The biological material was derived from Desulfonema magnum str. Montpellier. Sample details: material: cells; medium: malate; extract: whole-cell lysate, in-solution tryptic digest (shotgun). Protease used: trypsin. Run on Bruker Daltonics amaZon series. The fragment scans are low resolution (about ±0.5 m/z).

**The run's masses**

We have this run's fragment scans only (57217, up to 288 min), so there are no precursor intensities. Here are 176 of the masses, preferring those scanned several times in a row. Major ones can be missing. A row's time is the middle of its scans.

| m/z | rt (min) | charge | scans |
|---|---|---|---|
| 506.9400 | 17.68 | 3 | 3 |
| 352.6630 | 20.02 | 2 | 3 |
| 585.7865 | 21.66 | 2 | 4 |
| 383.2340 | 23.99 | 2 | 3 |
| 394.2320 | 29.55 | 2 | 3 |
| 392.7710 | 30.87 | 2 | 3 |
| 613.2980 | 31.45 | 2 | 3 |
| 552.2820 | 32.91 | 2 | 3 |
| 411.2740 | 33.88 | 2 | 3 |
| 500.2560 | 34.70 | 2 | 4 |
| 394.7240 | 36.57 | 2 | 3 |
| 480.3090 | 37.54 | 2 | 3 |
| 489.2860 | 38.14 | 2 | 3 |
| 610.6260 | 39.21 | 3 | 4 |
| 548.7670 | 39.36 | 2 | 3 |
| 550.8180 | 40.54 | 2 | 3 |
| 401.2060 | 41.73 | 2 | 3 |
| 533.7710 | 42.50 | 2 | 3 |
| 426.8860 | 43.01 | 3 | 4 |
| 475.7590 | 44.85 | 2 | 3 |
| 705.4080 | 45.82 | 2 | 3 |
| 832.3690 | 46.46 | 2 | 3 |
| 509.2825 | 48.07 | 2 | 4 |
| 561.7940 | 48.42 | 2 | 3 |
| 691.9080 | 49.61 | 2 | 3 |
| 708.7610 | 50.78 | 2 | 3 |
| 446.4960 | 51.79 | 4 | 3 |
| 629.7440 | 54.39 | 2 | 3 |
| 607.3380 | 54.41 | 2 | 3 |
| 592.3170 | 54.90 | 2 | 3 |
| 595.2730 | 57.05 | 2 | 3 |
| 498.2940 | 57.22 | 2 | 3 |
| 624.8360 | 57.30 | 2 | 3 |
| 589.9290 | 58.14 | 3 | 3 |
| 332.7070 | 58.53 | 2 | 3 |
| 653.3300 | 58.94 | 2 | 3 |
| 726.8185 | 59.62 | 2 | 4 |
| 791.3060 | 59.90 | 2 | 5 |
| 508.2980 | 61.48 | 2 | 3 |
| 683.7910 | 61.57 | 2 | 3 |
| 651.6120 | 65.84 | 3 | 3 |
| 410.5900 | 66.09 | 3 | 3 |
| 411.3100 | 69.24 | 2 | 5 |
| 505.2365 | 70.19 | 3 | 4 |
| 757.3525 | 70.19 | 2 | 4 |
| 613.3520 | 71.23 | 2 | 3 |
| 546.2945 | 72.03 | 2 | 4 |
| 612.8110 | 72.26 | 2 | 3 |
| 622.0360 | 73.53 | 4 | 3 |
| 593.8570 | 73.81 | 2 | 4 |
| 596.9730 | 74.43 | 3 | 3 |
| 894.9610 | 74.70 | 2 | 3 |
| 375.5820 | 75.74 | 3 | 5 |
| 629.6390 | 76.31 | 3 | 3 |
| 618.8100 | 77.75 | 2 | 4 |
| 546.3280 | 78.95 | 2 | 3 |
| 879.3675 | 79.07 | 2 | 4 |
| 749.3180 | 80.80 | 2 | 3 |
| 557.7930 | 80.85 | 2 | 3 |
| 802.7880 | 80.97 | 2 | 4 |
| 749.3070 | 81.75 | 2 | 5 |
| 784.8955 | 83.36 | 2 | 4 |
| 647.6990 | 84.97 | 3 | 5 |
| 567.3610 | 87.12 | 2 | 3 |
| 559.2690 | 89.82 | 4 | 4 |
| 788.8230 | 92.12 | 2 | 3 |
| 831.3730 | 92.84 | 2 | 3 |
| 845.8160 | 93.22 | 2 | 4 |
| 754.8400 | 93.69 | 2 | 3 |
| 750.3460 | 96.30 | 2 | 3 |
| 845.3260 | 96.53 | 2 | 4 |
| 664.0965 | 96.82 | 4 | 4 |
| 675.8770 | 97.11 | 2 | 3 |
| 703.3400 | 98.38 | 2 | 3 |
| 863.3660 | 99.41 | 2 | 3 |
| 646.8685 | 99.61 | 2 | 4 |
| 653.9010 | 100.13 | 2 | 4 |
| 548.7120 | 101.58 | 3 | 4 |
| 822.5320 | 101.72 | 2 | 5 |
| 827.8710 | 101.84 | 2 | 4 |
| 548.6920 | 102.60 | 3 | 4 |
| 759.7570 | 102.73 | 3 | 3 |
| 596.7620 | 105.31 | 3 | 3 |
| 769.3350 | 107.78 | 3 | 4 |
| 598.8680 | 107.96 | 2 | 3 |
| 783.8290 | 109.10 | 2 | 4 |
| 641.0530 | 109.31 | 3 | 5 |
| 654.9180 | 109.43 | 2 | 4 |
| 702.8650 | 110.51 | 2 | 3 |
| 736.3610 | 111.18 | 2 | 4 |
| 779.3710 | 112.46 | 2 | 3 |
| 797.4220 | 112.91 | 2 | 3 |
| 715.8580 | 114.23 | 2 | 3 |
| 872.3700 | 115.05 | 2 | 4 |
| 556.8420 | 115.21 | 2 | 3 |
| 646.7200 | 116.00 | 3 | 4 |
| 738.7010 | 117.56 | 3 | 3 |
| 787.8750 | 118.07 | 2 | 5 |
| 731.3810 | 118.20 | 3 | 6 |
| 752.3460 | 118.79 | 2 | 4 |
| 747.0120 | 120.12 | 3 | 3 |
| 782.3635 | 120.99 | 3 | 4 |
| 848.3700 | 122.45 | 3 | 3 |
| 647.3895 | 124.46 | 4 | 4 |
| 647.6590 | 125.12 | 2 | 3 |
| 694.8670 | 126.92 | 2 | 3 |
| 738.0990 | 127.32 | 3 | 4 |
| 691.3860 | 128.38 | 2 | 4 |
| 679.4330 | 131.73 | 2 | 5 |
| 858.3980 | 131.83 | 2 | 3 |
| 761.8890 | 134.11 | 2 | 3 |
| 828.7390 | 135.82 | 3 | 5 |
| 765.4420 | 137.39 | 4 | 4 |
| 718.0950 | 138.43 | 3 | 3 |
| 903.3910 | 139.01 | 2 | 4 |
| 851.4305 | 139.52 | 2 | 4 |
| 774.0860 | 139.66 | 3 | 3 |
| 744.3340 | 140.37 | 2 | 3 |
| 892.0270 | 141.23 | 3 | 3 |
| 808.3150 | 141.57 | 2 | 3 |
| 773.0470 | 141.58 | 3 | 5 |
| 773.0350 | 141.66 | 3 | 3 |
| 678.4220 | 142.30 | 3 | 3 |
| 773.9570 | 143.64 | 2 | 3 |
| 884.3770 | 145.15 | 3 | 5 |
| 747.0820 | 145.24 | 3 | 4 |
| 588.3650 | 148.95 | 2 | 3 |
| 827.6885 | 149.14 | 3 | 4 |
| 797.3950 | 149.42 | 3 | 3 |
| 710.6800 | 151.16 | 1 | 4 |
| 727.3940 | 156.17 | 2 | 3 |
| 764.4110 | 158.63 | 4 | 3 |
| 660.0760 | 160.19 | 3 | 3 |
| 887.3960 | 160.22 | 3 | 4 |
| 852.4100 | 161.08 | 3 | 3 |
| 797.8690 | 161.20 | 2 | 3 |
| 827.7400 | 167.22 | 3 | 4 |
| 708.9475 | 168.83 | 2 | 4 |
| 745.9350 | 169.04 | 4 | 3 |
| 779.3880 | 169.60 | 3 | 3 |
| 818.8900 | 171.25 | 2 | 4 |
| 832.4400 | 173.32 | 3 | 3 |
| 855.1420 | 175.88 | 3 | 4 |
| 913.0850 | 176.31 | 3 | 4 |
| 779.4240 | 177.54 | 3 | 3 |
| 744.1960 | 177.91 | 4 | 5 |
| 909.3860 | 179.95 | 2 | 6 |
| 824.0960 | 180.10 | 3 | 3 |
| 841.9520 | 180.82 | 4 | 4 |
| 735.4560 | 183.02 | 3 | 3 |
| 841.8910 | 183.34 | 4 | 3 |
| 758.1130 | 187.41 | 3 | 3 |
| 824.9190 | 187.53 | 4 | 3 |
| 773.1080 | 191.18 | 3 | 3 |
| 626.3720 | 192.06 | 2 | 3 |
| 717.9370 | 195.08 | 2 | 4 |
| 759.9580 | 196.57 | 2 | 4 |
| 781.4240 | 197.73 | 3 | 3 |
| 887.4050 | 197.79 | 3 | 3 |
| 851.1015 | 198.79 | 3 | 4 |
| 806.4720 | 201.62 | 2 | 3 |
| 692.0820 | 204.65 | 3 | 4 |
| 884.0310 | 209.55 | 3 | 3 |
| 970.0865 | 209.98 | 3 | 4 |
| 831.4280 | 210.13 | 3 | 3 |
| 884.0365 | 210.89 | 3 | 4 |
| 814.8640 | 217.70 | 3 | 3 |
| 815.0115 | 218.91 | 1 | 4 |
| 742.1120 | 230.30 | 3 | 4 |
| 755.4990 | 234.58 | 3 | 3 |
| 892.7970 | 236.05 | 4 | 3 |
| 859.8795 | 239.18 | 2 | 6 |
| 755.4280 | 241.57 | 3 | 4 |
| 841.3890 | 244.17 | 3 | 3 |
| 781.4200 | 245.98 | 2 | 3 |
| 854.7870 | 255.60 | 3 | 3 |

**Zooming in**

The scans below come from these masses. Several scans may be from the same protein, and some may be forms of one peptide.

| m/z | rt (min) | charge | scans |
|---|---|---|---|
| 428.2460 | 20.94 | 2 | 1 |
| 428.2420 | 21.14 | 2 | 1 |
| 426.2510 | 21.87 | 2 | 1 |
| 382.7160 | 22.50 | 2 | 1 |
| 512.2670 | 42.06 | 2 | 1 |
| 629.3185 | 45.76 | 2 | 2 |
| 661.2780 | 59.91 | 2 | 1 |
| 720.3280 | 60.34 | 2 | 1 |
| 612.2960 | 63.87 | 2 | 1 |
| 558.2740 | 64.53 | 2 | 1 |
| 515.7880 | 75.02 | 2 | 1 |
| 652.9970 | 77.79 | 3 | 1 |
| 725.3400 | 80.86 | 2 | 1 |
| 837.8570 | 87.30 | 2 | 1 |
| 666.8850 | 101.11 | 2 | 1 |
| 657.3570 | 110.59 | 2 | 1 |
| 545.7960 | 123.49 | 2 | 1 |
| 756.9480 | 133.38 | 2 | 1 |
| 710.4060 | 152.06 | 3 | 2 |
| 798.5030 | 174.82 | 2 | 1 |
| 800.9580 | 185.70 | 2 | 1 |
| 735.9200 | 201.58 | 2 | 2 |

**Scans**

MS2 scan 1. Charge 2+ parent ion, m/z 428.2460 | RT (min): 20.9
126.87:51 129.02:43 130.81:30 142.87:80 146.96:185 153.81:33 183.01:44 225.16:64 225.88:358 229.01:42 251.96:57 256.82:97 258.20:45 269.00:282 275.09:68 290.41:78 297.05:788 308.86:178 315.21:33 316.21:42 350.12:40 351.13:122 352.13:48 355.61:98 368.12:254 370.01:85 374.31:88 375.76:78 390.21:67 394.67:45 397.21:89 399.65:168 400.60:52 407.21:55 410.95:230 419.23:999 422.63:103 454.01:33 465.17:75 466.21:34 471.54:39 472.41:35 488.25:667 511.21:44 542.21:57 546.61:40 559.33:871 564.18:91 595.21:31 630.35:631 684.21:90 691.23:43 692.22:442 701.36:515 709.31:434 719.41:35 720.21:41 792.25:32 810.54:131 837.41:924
Top hit: GPAAANVQK
Reliability: 99%
Protein: Major cold shock protein (cspA2, A0A975BH51)
Assignments: 419.23 (precursor-18(2+)) | 559.33 (y5) | 297.05 (b4) | 488.25 (y4) | 630.35 (y6) | 701.36 (y7) | 709.31 (b8) | 225.88 (b3) | 368.12 (b5) | 146.96 (y1) | 399.65 (y8(2+)) | 351.13 (y7(2+) or b5-17) | 564.18 (b7-17) | 374.31 (y3) | 465.17 (b6-17) | 275.09 (y2) | 542.21 (y5-17) | 258.20 (y2-17) | 691.23 (b8-18) | 129.02 (y1-18) | 350.12 (b5-18)

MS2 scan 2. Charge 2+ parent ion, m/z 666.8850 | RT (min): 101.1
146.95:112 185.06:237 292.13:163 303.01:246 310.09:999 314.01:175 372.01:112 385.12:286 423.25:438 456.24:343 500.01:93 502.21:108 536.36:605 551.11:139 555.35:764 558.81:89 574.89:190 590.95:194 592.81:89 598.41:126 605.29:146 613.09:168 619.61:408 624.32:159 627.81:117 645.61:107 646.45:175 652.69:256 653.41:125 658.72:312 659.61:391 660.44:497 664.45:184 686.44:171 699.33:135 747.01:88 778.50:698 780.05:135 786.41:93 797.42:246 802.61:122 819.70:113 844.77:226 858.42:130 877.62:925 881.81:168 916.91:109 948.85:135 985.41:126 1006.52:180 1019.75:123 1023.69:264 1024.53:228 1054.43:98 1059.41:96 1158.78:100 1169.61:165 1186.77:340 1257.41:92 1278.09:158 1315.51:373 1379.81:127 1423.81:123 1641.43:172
Top hit: IAEAAVNQLLYK
Reliability: 99%
Protein: C4-TRAP dicarboxylate transporter periplasmic binding protein, DctP-like (dnm_040610, A0A975BM37)
Assignments: 310.09 (y2) | 877.62 (y7) | 555.35 (b6) | 778.50 (y6) | 536.36 (y4) | 423.25 (y3) | 456.24 (b5) | 1186.77 (b11) | 658.72 (precursor-17(2+)) | 385.12 (b4) | 1023.69 (b10) | 797.42 (b8) | 185.06 (b2) | 574.89 (y10(2+)) | 664.45 (y5) | 1006.52 (b10-17) | 646.45 (y5-18) | 1169.61 (b11-17) | 292.13 (y2-18) | 1019.75 (y9)

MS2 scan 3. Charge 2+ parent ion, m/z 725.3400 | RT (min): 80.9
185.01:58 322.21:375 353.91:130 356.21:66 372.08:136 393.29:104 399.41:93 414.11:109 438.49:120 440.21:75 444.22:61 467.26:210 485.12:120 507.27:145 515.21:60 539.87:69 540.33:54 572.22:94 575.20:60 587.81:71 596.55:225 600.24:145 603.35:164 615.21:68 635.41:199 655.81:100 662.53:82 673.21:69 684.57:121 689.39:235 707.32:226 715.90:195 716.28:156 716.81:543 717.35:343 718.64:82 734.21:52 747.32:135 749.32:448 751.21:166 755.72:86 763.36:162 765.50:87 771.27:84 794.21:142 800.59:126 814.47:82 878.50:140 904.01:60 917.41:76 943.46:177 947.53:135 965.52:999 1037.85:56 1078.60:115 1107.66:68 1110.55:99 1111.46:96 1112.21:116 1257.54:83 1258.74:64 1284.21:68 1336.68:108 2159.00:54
Top hit: EELISDQQNAFR
Reliability: 99%
Protein: STAS domain-containing protein (dnm_040900, A0A975GNR2)
Assignments: 965.52 (y8) | 322.21 (y2) | 596.55 (y10(2+)) | 467.26 (b4-18) | 635.41 (y5) | 943.46 (b8) | 763.36 (y6) | 716.28 (precursor-18(2+)) | 507.27 (y4) | 878.50 (y7) | 372.08 (b3) | 947.53 (y8-18) | 485.12 (b4) | 1078.60 (y9) | 393.29 (y3) | 1110.55 (b10-18) | 572.22 (b5) | 1257.54 (b11-18) | 440.21 (y7(2+)) | 539.87 (y9(2+)) | 1258.74 (b11-18 M+1)

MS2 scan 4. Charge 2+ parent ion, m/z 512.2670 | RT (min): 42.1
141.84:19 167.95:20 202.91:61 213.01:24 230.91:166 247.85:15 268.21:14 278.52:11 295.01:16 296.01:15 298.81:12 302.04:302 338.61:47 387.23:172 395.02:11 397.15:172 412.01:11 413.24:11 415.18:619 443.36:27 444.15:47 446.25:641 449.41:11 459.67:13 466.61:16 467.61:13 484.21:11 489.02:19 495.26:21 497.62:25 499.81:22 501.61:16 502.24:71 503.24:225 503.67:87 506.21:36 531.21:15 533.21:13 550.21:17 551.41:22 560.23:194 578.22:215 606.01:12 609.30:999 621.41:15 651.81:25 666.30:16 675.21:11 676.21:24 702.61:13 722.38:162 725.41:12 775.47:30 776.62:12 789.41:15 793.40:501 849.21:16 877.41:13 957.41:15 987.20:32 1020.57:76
Top hit: TEAIYPSSR
Reliability: 99%
Protein: 2-isopropylmalate synthase (leuA, A0A975GL81)
Assignments: 609.30 (y5) | 446.25 (y4) | 415.18 (b4) | 793.40 (y7) | 302.04 (b3) | 503.24 (precursor-18(2+)) | 578.22 (b5) | 560.23 (b5-18) | 387.23 (a4) | 397.15 (b4-18 or y7(2+)) | 230.91 (b2) | 722.38 (y6) | 775.47 (y7-18) | 213.01 (b2-18) | 776.62 (y7-18 M+1)

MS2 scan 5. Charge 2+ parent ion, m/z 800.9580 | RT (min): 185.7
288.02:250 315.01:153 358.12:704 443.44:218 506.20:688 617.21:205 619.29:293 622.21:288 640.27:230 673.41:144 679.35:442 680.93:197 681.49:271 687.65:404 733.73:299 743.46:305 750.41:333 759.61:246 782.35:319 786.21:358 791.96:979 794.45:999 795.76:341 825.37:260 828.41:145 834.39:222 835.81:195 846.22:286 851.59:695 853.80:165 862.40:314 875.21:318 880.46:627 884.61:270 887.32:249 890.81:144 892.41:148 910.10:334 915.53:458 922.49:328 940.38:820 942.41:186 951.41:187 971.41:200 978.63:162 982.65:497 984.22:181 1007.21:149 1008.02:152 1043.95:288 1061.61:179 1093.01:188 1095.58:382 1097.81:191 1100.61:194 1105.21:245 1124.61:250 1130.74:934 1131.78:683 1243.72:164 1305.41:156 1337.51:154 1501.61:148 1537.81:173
Top hit: IIMIPLIGMLDSER
Reliability: 99%
Protein: STAS domain-containing protein (dnm_040900, A0A975GNR2)
Assignments: 794.45 (b7) | 791.96 (precursor-18(2+)) | 1130.74 (y10) | 358.12 (b3) | 851.59 (b8) | 506.20 (y4) | 1131.78 (y10 M+1) | 982.65 (b9) | 1095.58 (b10) | 750.41 (y6) | 619.29 (y5) | 681.49 (b6) | 443.44 (a4) | 1243.72 (y11)

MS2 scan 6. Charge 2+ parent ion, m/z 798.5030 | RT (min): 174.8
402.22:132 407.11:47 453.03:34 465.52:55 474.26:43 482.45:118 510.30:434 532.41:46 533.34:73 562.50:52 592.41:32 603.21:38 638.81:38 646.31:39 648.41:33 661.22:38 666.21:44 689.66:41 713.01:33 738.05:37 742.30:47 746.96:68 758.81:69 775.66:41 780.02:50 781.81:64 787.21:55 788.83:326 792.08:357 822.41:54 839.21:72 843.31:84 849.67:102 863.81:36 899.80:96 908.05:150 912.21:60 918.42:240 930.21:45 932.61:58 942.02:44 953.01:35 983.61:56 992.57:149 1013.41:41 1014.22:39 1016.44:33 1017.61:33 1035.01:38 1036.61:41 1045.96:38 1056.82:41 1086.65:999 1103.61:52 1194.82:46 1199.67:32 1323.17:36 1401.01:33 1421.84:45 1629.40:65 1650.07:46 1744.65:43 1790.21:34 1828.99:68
Top hit: LGILIPELTIMQVR
Reliability: 99%
Protein: Pyruvate, phosphate dikinase (ppdK, A0A975BT53)
Assignments: 1086.65 (y9) | 510.30 (b5) | 402.22 (y3) | 482.45 (a5) | 849.67 (b8) | 843.31 (y7-17) | 533.34 (y4) | 932.61 (b9-18) | 1194.82 (b11) | 1421.84 (b13) | 646.31 (y5) | 1199.67 (y10)

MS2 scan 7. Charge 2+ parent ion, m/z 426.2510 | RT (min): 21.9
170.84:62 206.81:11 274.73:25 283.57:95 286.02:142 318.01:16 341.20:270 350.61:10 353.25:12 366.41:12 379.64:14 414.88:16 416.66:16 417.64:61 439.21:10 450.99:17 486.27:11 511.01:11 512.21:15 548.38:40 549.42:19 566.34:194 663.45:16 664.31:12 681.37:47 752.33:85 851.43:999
Top hit: VADPKPPK
Reliability: 99%
Protein: Glutaconyl-CoA decarboxylase, subunit alpha (gcdA, A0A975BV09)
Assignments: 341.20 (y3) | 566.34 (y5) | 286.02 (b3) | 283.57 (y5(2+)) | 752.33 (y7) | 170.84 (b2) | 681.37 (y6) | 548.38 (y5-18) | 549.42 (y5-18 M+1)

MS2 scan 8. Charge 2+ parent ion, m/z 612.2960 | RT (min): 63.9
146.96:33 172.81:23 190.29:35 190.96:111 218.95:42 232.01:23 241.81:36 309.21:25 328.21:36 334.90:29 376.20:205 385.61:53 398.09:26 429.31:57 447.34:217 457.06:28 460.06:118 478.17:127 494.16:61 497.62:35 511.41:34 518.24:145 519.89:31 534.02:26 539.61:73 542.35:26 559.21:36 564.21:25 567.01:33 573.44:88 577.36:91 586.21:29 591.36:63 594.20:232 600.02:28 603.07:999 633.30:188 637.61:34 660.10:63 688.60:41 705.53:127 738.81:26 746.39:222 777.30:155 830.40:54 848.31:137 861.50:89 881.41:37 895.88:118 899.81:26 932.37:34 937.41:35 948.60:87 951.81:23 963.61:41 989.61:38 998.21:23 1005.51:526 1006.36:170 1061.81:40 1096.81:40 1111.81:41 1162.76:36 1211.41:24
Top hit: AFGSDLDAATQK
Reliability: 99%
Protein: ATP synthase subunit alpha (atpA, A0A975BXY0)
Assignments: 603.07 (precursor-18(2+)) | 1005.51 (y10) | 746.39 (y7) | 447.34 (y4) | 376.20 (y3) | 633.30 (y6) | 1006.36 (y10 M+1) | 777.30 (b8) | 518.24 (y5) | 848.31 (b9) | 478.17 (b5) | 460.06 (b5-18) | 190.96 (a2) | 861.50 (y8) | 948.60 (y9) | 591.36 (b6) | 429.31 (y4-18) | 830.40 (b9-18) | 218.95 (b2) | 146.96 (y1)

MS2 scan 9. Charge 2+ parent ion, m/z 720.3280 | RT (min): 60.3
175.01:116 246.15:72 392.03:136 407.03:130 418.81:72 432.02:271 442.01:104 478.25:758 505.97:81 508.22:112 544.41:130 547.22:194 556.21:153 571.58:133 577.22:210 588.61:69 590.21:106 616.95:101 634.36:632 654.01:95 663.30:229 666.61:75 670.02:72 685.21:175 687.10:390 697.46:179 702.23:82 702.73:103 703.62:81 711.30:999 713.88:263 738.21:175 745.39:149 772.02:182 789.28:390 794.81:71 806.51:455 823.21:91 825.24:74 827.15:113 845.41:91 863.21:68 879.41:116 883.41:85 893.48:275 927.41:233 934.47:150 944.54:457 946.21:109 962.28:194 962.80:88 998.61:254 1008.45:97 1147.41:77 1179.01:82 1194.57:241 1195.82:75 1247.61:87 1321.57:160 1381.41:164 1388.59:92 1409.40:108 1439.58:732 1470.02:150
Top hit: NMGEDSATGVAMTR
Reliability: 99%
Protein: Pyruvate, phosphate dikinase (ppdK, A0A975BT53)
Assignments: 711.30 (precursor-18(2+)) | 478.25 (y4) | 634.36 (y6 or b6) | 944.54 (b10-18) | 806.51 (y8) | 789.28 (b8-17 or y8-17) | 893.48 (y9) | 432.02 (b4) | 1194.57 (y12) | 663.30 (y13(2+)) | 577.22 (y5) | 547.22 (b5) | 962.28 (b10) | 407.03 (y3) | 175.01 (y1) | 1008.45 (y10) | 845.41 (b9-18) | 1247.61 (b13-18) | 1147.41 (b12-17) | 246.15 (b2) | 863.21 (b9)

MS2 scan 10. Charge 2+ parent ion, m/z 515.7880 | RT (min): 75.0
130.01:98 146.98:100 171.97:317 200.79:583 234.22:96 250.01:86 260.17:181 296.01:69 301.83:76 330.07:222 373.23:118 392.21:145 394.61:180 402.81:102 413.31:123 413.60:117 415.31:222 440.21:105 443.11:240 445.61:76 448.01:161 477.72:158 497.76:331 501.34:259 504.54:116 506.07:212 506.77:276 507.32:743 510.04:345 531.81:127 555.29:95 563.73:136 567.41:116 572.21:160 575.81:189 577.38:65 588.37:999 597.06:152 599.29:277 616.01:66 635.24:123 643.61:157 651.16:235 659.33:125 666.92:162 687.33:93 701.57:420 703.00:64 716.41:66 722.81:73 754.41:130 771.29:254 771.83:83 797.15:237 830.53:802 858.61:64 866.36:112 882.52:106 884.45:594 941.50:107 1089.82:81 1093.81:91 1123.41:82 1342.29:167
Top hit: AEEISQIIK
Reliability: 99%
Protein: ATP synthase subunit alpha (atpA, A0A975BXY0)
Assignments: 588.37 (y5) | 830.53 (y7) | 884.45 (b8) | 701.57 (y6) | 506.77 (precursor-18(2+)) | 501.34 (y4) | 771.29 (b7) | 443.11 (b4) | 330.07 (b3) | 260.17 (y2) | 754.41 (b7-17) | 373.23 (y3) | 866.36 (b8-18) | 941.50 (y8-18) | 146.98 (y1) | 130.01 (y1-17)

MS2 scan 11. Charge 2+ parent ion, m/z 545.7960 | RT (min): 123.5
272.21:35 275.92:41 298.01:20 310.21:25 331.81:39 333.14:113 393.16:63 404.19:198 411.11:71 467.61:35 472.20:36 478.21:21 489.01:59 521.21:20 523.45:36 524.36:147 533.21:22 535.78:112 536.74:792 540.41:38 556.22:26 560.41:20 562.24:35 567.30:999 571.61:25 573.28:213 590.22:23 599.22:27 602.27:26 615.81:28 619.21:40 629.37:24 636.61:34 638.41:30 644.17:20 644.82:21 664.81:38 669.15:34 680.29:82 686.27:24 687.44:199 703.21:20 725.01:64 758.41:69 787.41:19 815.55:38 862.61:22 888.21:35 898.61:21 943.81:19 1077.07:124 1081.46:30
Top hit: [-17.0265]-QVSILYAGTR
Reliability: 99%
Protein: ATP synthase subunit alpha (atpA, A0A975BXY0)
Assignments: 567.30 (y5) | 536.74 (precursor-18(2+)) | 687.44 (b6) | 404.19 (y4) | 524.36 (b5) | 333.14 (y3) | 680.29 (y6) | 411.11 (b4) | 758.41 (b7) | 393.16 (b4-18) | 815.55 (b8) | 862.61 (y8-18)

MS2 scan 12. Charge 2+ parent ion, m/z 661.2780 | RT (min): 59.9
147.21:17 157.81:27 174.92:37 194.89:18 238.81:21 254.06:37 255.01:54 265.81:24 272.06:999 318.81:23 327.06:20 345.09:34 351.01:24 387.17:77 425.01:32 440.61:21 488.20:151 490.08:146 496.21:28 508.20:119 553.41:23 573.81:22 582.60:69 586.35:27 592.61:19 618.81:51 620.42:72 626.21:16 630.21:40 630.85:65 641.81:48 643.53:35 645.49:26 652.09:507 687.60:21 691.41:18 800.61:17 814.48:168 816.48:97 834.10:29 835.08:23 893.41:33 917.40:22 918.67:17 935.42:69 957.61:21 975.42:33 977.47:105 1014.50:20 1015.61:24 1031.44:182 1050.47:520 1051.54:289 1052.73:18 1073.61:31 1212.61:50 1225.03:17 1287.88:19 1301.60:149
Top hit: GTGEYYYTDPR
Reliability: 99%
Protein: Pyruvate carboxyltransferase family protein (dnm_037070, A0A975GP93)
Assignments: 272.06 (y2) | 1050.47 (b9) | 652.09 (precursor-18(2+)) | 1051.54 (b9 M+1) | 814.48 (y6) | 488.20 (y4) | 490.08 (b5-18) | 508.20 (b5) | 977.47 (y7) | 387.17 (y3) | 935.42 (b8) | 254.06 (y2-18) | 345.09 (b4) | 917.40 (b8-18)

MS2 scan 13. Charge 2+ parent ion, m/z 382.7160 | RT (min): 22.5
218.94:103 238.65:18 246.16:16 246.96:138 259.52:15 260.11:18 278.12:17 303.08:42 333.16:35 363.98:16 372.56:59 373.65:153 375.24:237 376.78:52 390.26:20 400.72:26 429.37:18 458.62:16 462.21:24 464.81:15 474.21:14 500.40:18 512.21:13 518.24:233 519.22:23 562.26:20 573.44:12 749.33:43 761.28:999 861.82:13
Top hit: VFQSGAR
Reliability: 99%
Protein: Cyclic nucleotide-binding domain-containing protein (dnm_034430, A0A975BL31)
Assignments: 375.24 (b3) | 518.24 (y5) | 373.65 (precursor-18(2+)) | 246.96 (b2) | 218.94 (a2) | 303.08 (y3) | 333.16 (y6(2+)) | 462.21 (b4) | 519.22 (b5) | 562.26 (a6) | 246.16 (y2)

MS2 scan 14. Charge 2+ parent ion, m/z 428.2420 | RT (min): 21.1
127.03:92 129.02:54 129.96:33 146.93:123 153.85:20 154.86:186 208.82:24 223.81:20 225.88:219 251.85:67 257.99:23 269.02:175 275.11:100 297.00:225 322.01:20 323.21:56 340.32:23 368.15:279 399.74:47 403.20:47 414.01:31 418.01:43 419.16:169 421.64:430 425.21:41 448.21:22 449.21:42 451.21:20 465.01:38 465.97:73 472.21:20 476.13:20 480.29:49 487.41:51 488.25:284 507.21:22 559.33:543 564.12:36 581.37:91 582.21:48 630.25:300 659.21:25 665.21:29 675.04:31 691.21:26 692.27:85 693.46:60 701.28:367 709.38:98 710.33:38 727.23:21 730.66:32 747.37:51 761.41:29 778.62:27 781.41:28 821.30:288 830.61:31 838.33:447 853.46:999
The same precursor as scan 1 and at about the same time. Recurring here: that scan's b5, b8, y1, y2, y4, y5, y6 and y7.
Top hit: GPAAANVQK
Reliability: 99%
Protein: Major cold shock protein (cspA2, A0A975BH51)
Assignments: 559.33 (y5) | 701.28 (y7) | 630.25 (y6) | 488.25 (y4) | 368.15 (b5) | 297.00 (b4) | 225.88 (b3) | 154.86 (b2) | 269.02 (a4) | 419.16 (precursor-18(2+)) | 146.93 (y1) | 275.11 (y2) | 709.38 (b8) | 127.03 (a2) | 581.37 (b7) | 692.27 (b8-17) | 129.02 (y1-18) | 710.33 (b8 M+1) | 564.12 (b7-17) | 781.41 (y8-17) | 691.21 (b8-18) | 257.99 (y2-17)

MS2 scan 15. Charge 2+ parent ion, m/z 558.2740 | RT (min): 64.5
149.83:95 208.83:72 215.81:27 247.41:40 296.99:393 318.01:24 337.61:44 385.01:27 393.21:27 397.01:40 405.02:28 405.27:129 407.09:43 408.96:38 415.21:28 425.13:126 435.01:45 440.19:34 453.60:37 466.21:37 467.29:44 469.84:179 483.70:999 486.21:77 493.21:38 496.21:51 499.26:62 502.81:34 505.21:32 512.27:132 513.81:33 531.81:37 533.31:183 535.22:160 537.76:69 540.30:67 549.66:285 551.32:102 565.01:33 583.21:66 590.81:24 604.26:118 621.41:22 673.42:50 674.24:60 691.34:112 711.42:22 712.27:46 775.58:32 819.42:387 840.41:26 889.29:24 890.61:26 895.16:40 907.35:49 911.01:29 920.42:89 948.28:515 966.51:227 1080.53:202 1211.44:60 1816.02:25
Top hit: AHPVQASQFM
Reliability: 99%
Protein: 2-isopropylmalate synthase (leuA, A0A975GL81)
Assignments: 483.70 (b9(2+)) | 948.28 (b9-18) | 296.99 (y2) | 819.42 (b8) | 966.51 (b9) | 533.31 (b5) | 512.27 (y4) | 405.27 (b4) | 425.13 (y3) | 604.26 (b6) | 691.34 (b7) | 149.83 (y1) | 583.21 (y5) | 674.24 (b7-17) | 673.42 (b7-18) | 907.35 (y8) | 407.09 (y3-18) | 505.21 (a5) | 889.29 (y8-18) | 711.42 (y6)

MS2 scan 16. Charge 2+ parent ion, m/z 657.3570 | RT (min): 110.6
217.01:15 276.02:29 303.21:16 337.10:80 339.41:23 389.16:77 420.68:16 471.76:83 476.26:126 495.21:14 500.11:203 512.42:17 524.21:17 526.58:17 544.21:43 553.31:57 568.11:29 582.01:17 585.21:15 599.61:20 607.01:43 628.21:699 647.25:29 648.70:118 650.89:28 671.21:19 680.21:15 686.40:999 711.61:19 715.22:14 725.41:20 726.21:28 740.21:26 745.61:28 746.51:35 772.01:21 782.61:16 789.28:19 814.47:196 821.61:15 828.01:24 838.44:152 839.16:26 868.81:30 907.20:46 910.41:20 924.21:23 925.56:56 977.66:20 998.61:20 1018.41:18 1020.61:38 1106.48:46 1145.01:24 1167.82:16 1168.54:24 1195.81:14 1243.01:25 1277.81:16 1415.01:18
Top hit: [-17.0265]-QPQYQPLSLEK
Reliability: 99%
Protein: ATP synthase subunit alpha (atpA, A0A975BXY0)
Assignments: 686.40 (y6) | 628.21 (b5) | 500.11 (b4) | 814.47 (y7) | 838.44 (b7) | 476.26 (y4) | 337.10 (b3) | 389.16 (y3) | 553.31 (y9(2+)) | 925.56 (b8) | 1020.61 (b9-18) | 276.02 (y2) | 725.41 (b6)

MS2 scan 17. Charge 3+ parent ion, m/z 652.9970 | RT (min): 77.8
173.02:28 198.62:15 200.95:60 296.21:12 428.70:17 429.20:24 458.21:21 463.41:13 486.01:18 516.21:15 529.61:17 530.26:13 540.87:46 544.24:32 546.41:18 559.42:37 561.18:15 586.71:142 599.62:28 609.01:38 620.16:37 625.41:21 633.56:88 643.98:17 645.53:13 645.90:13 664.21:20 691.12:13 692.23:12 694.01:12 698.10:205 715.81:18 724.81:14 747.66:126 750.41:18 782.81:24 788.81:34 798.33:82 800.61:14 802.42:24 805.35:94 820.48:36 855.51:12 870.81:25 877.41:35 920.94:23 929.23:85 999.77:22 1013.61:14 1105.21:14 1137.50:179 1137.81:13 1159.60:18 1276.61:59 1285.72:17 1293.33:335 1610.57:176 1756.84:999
Top hit: VTFDVEEGPKGPAAANVQK
Reliability: 99%
Protein: Major cold shock protein (cspA2, A0A975BH51)
Assignments: 1756.84 (y17) | 698.10 (y14(2+)) | 1137.50 (y12) | 586.71 (y17(3+)) | 747.66 (y15(2+)) | 805.35 (y16(2+)) | 633.56 (y13(2+)) | 929.23 (y18(2+)) | 798.33 (y8) | 200.95 (b2) | 540.87 (y11(2+)) | 559.42 (y5) | 820.48 (b7) | 877.41 (b8) | 544.24 (b5-18) | 173.02 (a2) | 802.42 (b7-18) | 1159.60 (b11) | 855.51 (y9)

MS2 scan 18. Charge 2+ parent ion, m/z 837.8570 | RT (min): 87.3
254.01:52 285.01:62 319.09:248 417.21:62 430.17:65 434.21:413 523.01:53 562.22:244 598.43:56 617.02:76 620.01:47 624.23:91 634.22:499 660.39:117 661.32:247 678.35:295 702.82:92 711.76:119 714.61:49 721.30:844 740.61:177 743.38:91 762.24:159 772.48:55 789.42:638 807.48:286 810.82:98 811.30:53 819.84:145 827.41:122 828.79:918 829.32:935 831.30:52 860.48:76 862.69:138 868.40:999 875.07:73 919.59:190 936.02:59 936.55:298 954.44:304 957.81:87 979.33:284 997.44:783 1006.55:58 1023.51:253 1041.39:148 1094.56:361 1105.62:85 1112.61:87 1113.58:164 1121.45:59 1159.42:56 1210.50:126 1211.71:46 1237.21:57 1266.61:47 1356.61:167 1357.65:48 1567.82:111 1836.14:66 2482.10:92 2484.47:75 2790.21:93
Top hit: SFTENVEFSAEDGSR
Reliability: 99%
Protein: 2-isopropylmalate synthase (leuA, A0A975GL81)
Assignments: 868.40 (y8) | 829.32 (precursor-18(2+)) | 721.30 (y7) | 997.44 (y9) | 789.42 (b7-18) | 634.22 (y6) | 434.21 (y4) | 1094.56 (b10-18) | 954.44 (b8) | 936.55 (b8-18) | 678.35 (b6) | 807.48 (b7) | 1023.51 (b9-18) | 319.09 (y3) | 661.32 (b6-17) | 562.22 (b5-17) | 1356.61 (b12) | 1041.39 (b9) | 1210.50 (y11) | 711.76 (y13-18(2+)) | 660.39 (b6-18) | 1112.61 (b10) | 417.21 (y4-17) | 1357.65 (b12 M+1)

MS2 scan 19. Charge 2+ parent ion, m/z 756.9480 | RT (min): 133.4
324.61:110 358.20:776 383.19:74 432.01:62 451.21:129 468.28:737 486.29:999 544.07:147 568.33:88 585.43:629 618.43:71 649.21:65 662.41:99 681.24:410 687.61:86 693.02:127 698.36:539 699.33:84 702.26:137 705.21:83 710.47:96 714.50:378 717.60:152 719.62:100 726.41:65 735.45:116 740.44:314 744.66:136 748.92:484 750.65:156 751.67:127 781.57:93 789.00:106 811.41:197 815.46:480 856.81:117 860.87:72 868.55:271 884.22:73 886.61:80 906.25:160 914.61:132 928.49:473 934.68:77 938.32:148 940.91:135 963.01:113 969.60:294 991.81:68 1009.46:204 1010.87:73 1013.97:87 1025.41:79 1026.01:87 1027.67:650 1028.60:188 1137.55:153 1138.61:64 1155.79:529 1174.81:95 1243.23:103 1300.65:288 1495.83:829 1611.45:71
Top hit: LVSMITGILVQPNK
Reliability: 99%
Protein: 2-isopropylmalate synthase (leuA, A0A975GL81)
Assignments: 486.29 (y4) | 358.20 (y3) | 468.28 (y4-18) | 1027.67 (b10) | 585.43 (y5) | 698.36 (y6) | 1155.79 (b11) | 748.92 (precursor-17(2+)) | 815.46 (b8) | 928.49 (b9) | 969.60 (y9) | 1300.65 (y12) | 868.55 (y8) | 811.41 (y7) | 1028.60 (b10 M+1) | 1137.55 (b11-18) | 544.07 (b5) | 702.26 (b7) | 568.33 (y5-17) | 699.33 (y6 M+1)

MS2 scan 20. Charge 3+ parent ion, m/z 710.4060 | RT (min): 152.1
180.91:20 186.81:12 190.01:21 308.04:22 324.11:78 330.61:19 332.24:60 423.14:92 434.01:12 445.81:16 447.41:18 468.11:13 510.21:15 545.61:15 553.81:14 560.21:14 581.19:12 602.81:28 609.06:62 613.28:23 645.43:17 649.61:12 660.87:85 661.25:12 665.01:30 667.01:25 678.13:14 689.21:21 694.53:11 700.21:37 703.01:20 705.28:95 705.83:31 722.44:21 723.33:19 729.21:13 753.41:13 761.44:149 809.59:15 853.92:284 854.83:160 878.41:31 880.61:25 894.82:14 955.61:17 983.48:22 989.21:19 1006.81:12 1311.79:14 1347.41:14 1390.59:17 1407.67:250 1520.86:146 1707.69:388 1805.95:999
Top hit: VSHELRSPLSTIHEQLALV
Reliability: 99%
Protein: histidine kinase (dnm_050400, A0A975GPN4)
Assignments: 1805.95 (y16) | 1407.67 (y13) | 705.28 (b6-17) | 660.87 (y12(2+) or b12(2+)) | 324.11 (b3) | 878.41 (a8) | 602.81 (y16(3+)) | 722.44 (b6)

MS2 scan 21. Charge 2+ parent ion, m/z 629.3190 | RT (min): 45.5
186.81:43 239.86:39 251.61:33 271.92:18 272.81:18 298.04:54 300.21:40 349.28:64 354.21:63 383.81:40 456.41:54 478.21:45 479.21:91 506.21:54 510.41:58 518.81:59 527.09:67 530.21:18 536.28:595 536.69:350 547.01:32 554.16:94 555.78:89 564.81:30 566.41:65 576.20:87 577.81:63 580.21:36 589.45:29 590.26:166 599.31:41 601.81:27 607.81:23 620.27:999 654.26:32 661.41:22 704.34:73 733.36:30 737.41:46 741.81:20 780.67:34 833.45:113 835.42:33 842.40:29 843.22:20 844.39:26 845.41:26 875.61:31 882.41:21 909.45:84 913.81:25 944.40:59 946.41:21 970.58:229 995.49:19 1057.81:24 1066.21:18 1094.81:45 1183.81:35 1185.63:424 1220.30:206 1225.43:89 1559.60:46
Top hit: ADTHELLETTK
Reliability: 99%
Protein: Outer membrane lipoprotein-sorting protein domain-containing protein (dnm_054970, A0A975GQY5)
Assignments: 620.27 (precursor-18(2+)) | 536.69 (y9(2+)) | 970.58 (y8) | 833.45 (y7) | 554.16 (b5) | 909.45 (b8) | 704.34 (y6) | 349.28 (y3) | 478.21 (y4)

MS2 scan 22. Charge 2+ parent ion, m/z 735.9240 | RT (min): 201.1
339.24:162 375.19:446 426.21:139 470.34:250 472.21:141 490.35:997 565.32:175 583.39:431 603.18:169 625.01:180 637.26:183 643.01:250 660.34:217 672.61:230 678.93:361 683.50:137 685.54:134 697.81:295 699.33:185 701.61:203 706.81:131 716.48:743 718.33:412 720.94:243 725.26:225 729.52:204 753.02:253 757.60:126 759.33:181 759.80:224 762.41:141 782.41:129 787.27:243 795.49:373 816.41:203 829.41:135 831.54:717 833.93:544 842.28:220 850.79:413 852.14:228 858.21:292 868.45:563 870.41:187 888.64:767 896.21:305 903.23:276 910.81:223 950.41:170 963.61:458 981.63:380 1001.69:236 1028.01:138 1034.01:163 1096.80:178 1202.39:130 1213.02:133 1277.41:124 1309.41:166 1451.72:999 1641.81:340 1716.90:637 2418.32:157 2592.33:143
Top hit: GLISVIGDLLDLSR
Reliability: 99%
Protein: histidine kinase (dnm_050400, A0A975GPN4)
Assignments: 490.35 (y4) | 888.64 (y8) | 716.48 (y6) | 831.54 (y7) | 868.45 (b9) | 963.61 (b10-18) | 375.19 (y3) | 583.39 (b6) | 981.63 (b10) | 470.34 (b5) | 1001.69 (y9) | 870.41 (y8-18) | 1096.80 (b11) | 565.32 (b6-18) | 472.21 (y4-18)

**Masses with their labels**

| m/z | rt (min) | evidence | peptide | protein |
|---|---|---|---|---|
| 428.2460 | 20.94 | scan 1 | GPAAANVQK | cspA2 |
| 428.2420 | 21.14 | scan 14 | GPAAANVQK | cspA2 |
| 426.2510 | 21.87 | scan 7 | VADPKPPK | gcdA |
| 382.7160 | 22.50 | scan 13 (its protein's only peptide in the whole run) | VFQSGAR | Cyclic nucleotide-binding domain-containing protein (A0A975BL31) (rests on one peptide) |
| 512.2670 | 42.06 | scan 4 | TEAIYPSSR | leuA |
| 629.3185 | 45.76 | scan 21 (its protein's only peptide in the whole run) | ADTHELLETTK | Outer membrane lipoprotein-sorting protein domain-containing protein (A0A975GQY5) (rests on one peptide) |
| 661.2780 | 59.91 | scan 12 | GTGEYYYTDPR | Pyruvate carboxyltransferase family protein (A0A975GP93) |
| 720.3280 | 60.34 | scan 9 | NMGEDSATGVAMTR | ppdK |
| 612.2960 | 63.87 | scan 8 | AFGSDLDAATQK | atpA |
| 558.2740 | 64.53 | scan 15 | AHPVQASQFM | leuA |
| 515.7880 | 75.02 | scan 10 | AEEISQIIK | atpA |
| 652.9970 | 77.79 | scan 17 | VTFDVEEGPKGPAAANVQK | cspA2 |
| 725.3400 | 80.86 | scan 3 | EELISDQQNAFR | STAS domain-containing protein (A0A975GNR2) |
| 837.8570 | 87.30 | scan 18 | SFTENVEFSAEDGSR | leuA |
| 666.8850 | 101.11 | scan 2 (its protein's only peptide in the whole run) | IAEAAVNQLLYK | C4-TRAP dicarboxylate transporter periplasmic binding protein, DctP-like (A0A975BM37) (rests on one peptide) |
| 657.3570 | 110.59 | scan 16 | [-17.0265]-QPQYQPLSLEK | atpA |
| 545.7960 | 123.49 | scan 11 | [-17.0265]-QVSILYAGTR | atpA |
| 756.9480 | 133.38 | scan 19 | LVSMITGILVQPNK | leuA |
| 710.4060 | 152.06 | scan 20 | VSHELRSPLSTIHEQLALV | histidine kinase (A0A975GPN4) |
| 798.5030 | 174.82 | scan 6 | LGILIPELTIMQVR | ppdK |
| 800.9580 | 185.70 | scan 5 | IIMIPLIGMLDSER | STAS domain-containing protein (A0A975GNR2) |
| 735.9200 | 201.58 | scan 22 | GLISVIGDLLDLSR | histidine kinase (A0A975GPN4) |

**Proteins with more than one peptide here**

- Scans 1, 14 and 17: 2 peptides of Major cold shock protein (cspA2, A0A975BH51). These scans cover residues 47-65 of its 66 residues.
- Scans 3 and 5: 2 peptides of STAS domain-containing protein (dnm_040900, A0A975GNR2). These scans cover residues 144-155 and 168-181 of its 278 residues.
- Scans 4, 15, 18 and 19: 4 peptides of 2-isopropylmalate synthase (leuA, A0A975GL81). These scans cover residues 138-152, 270-292 and 510-519 of its 519 residues.
- Scans 6 and 9: 2 peptides of Pyruvate, phosphate dikinase (ppdK, A0A975BT53). These scans cover residues 256-269 and 702-715 of its 907 residues.
- Scans 8, 10, 11 and 16: 4 peptides of ATP synthase subunit alpha (atpA, A0A975BXY0). These scans cover residues 5-13, 406-417 and 431-451 of its 513 residues.
- Scans 20 and 22: 2 peptides of histidine kinase (dnm_050400, A0A975GPN4). These scans cover residues 282-300 and 325-338 of its 514 residues.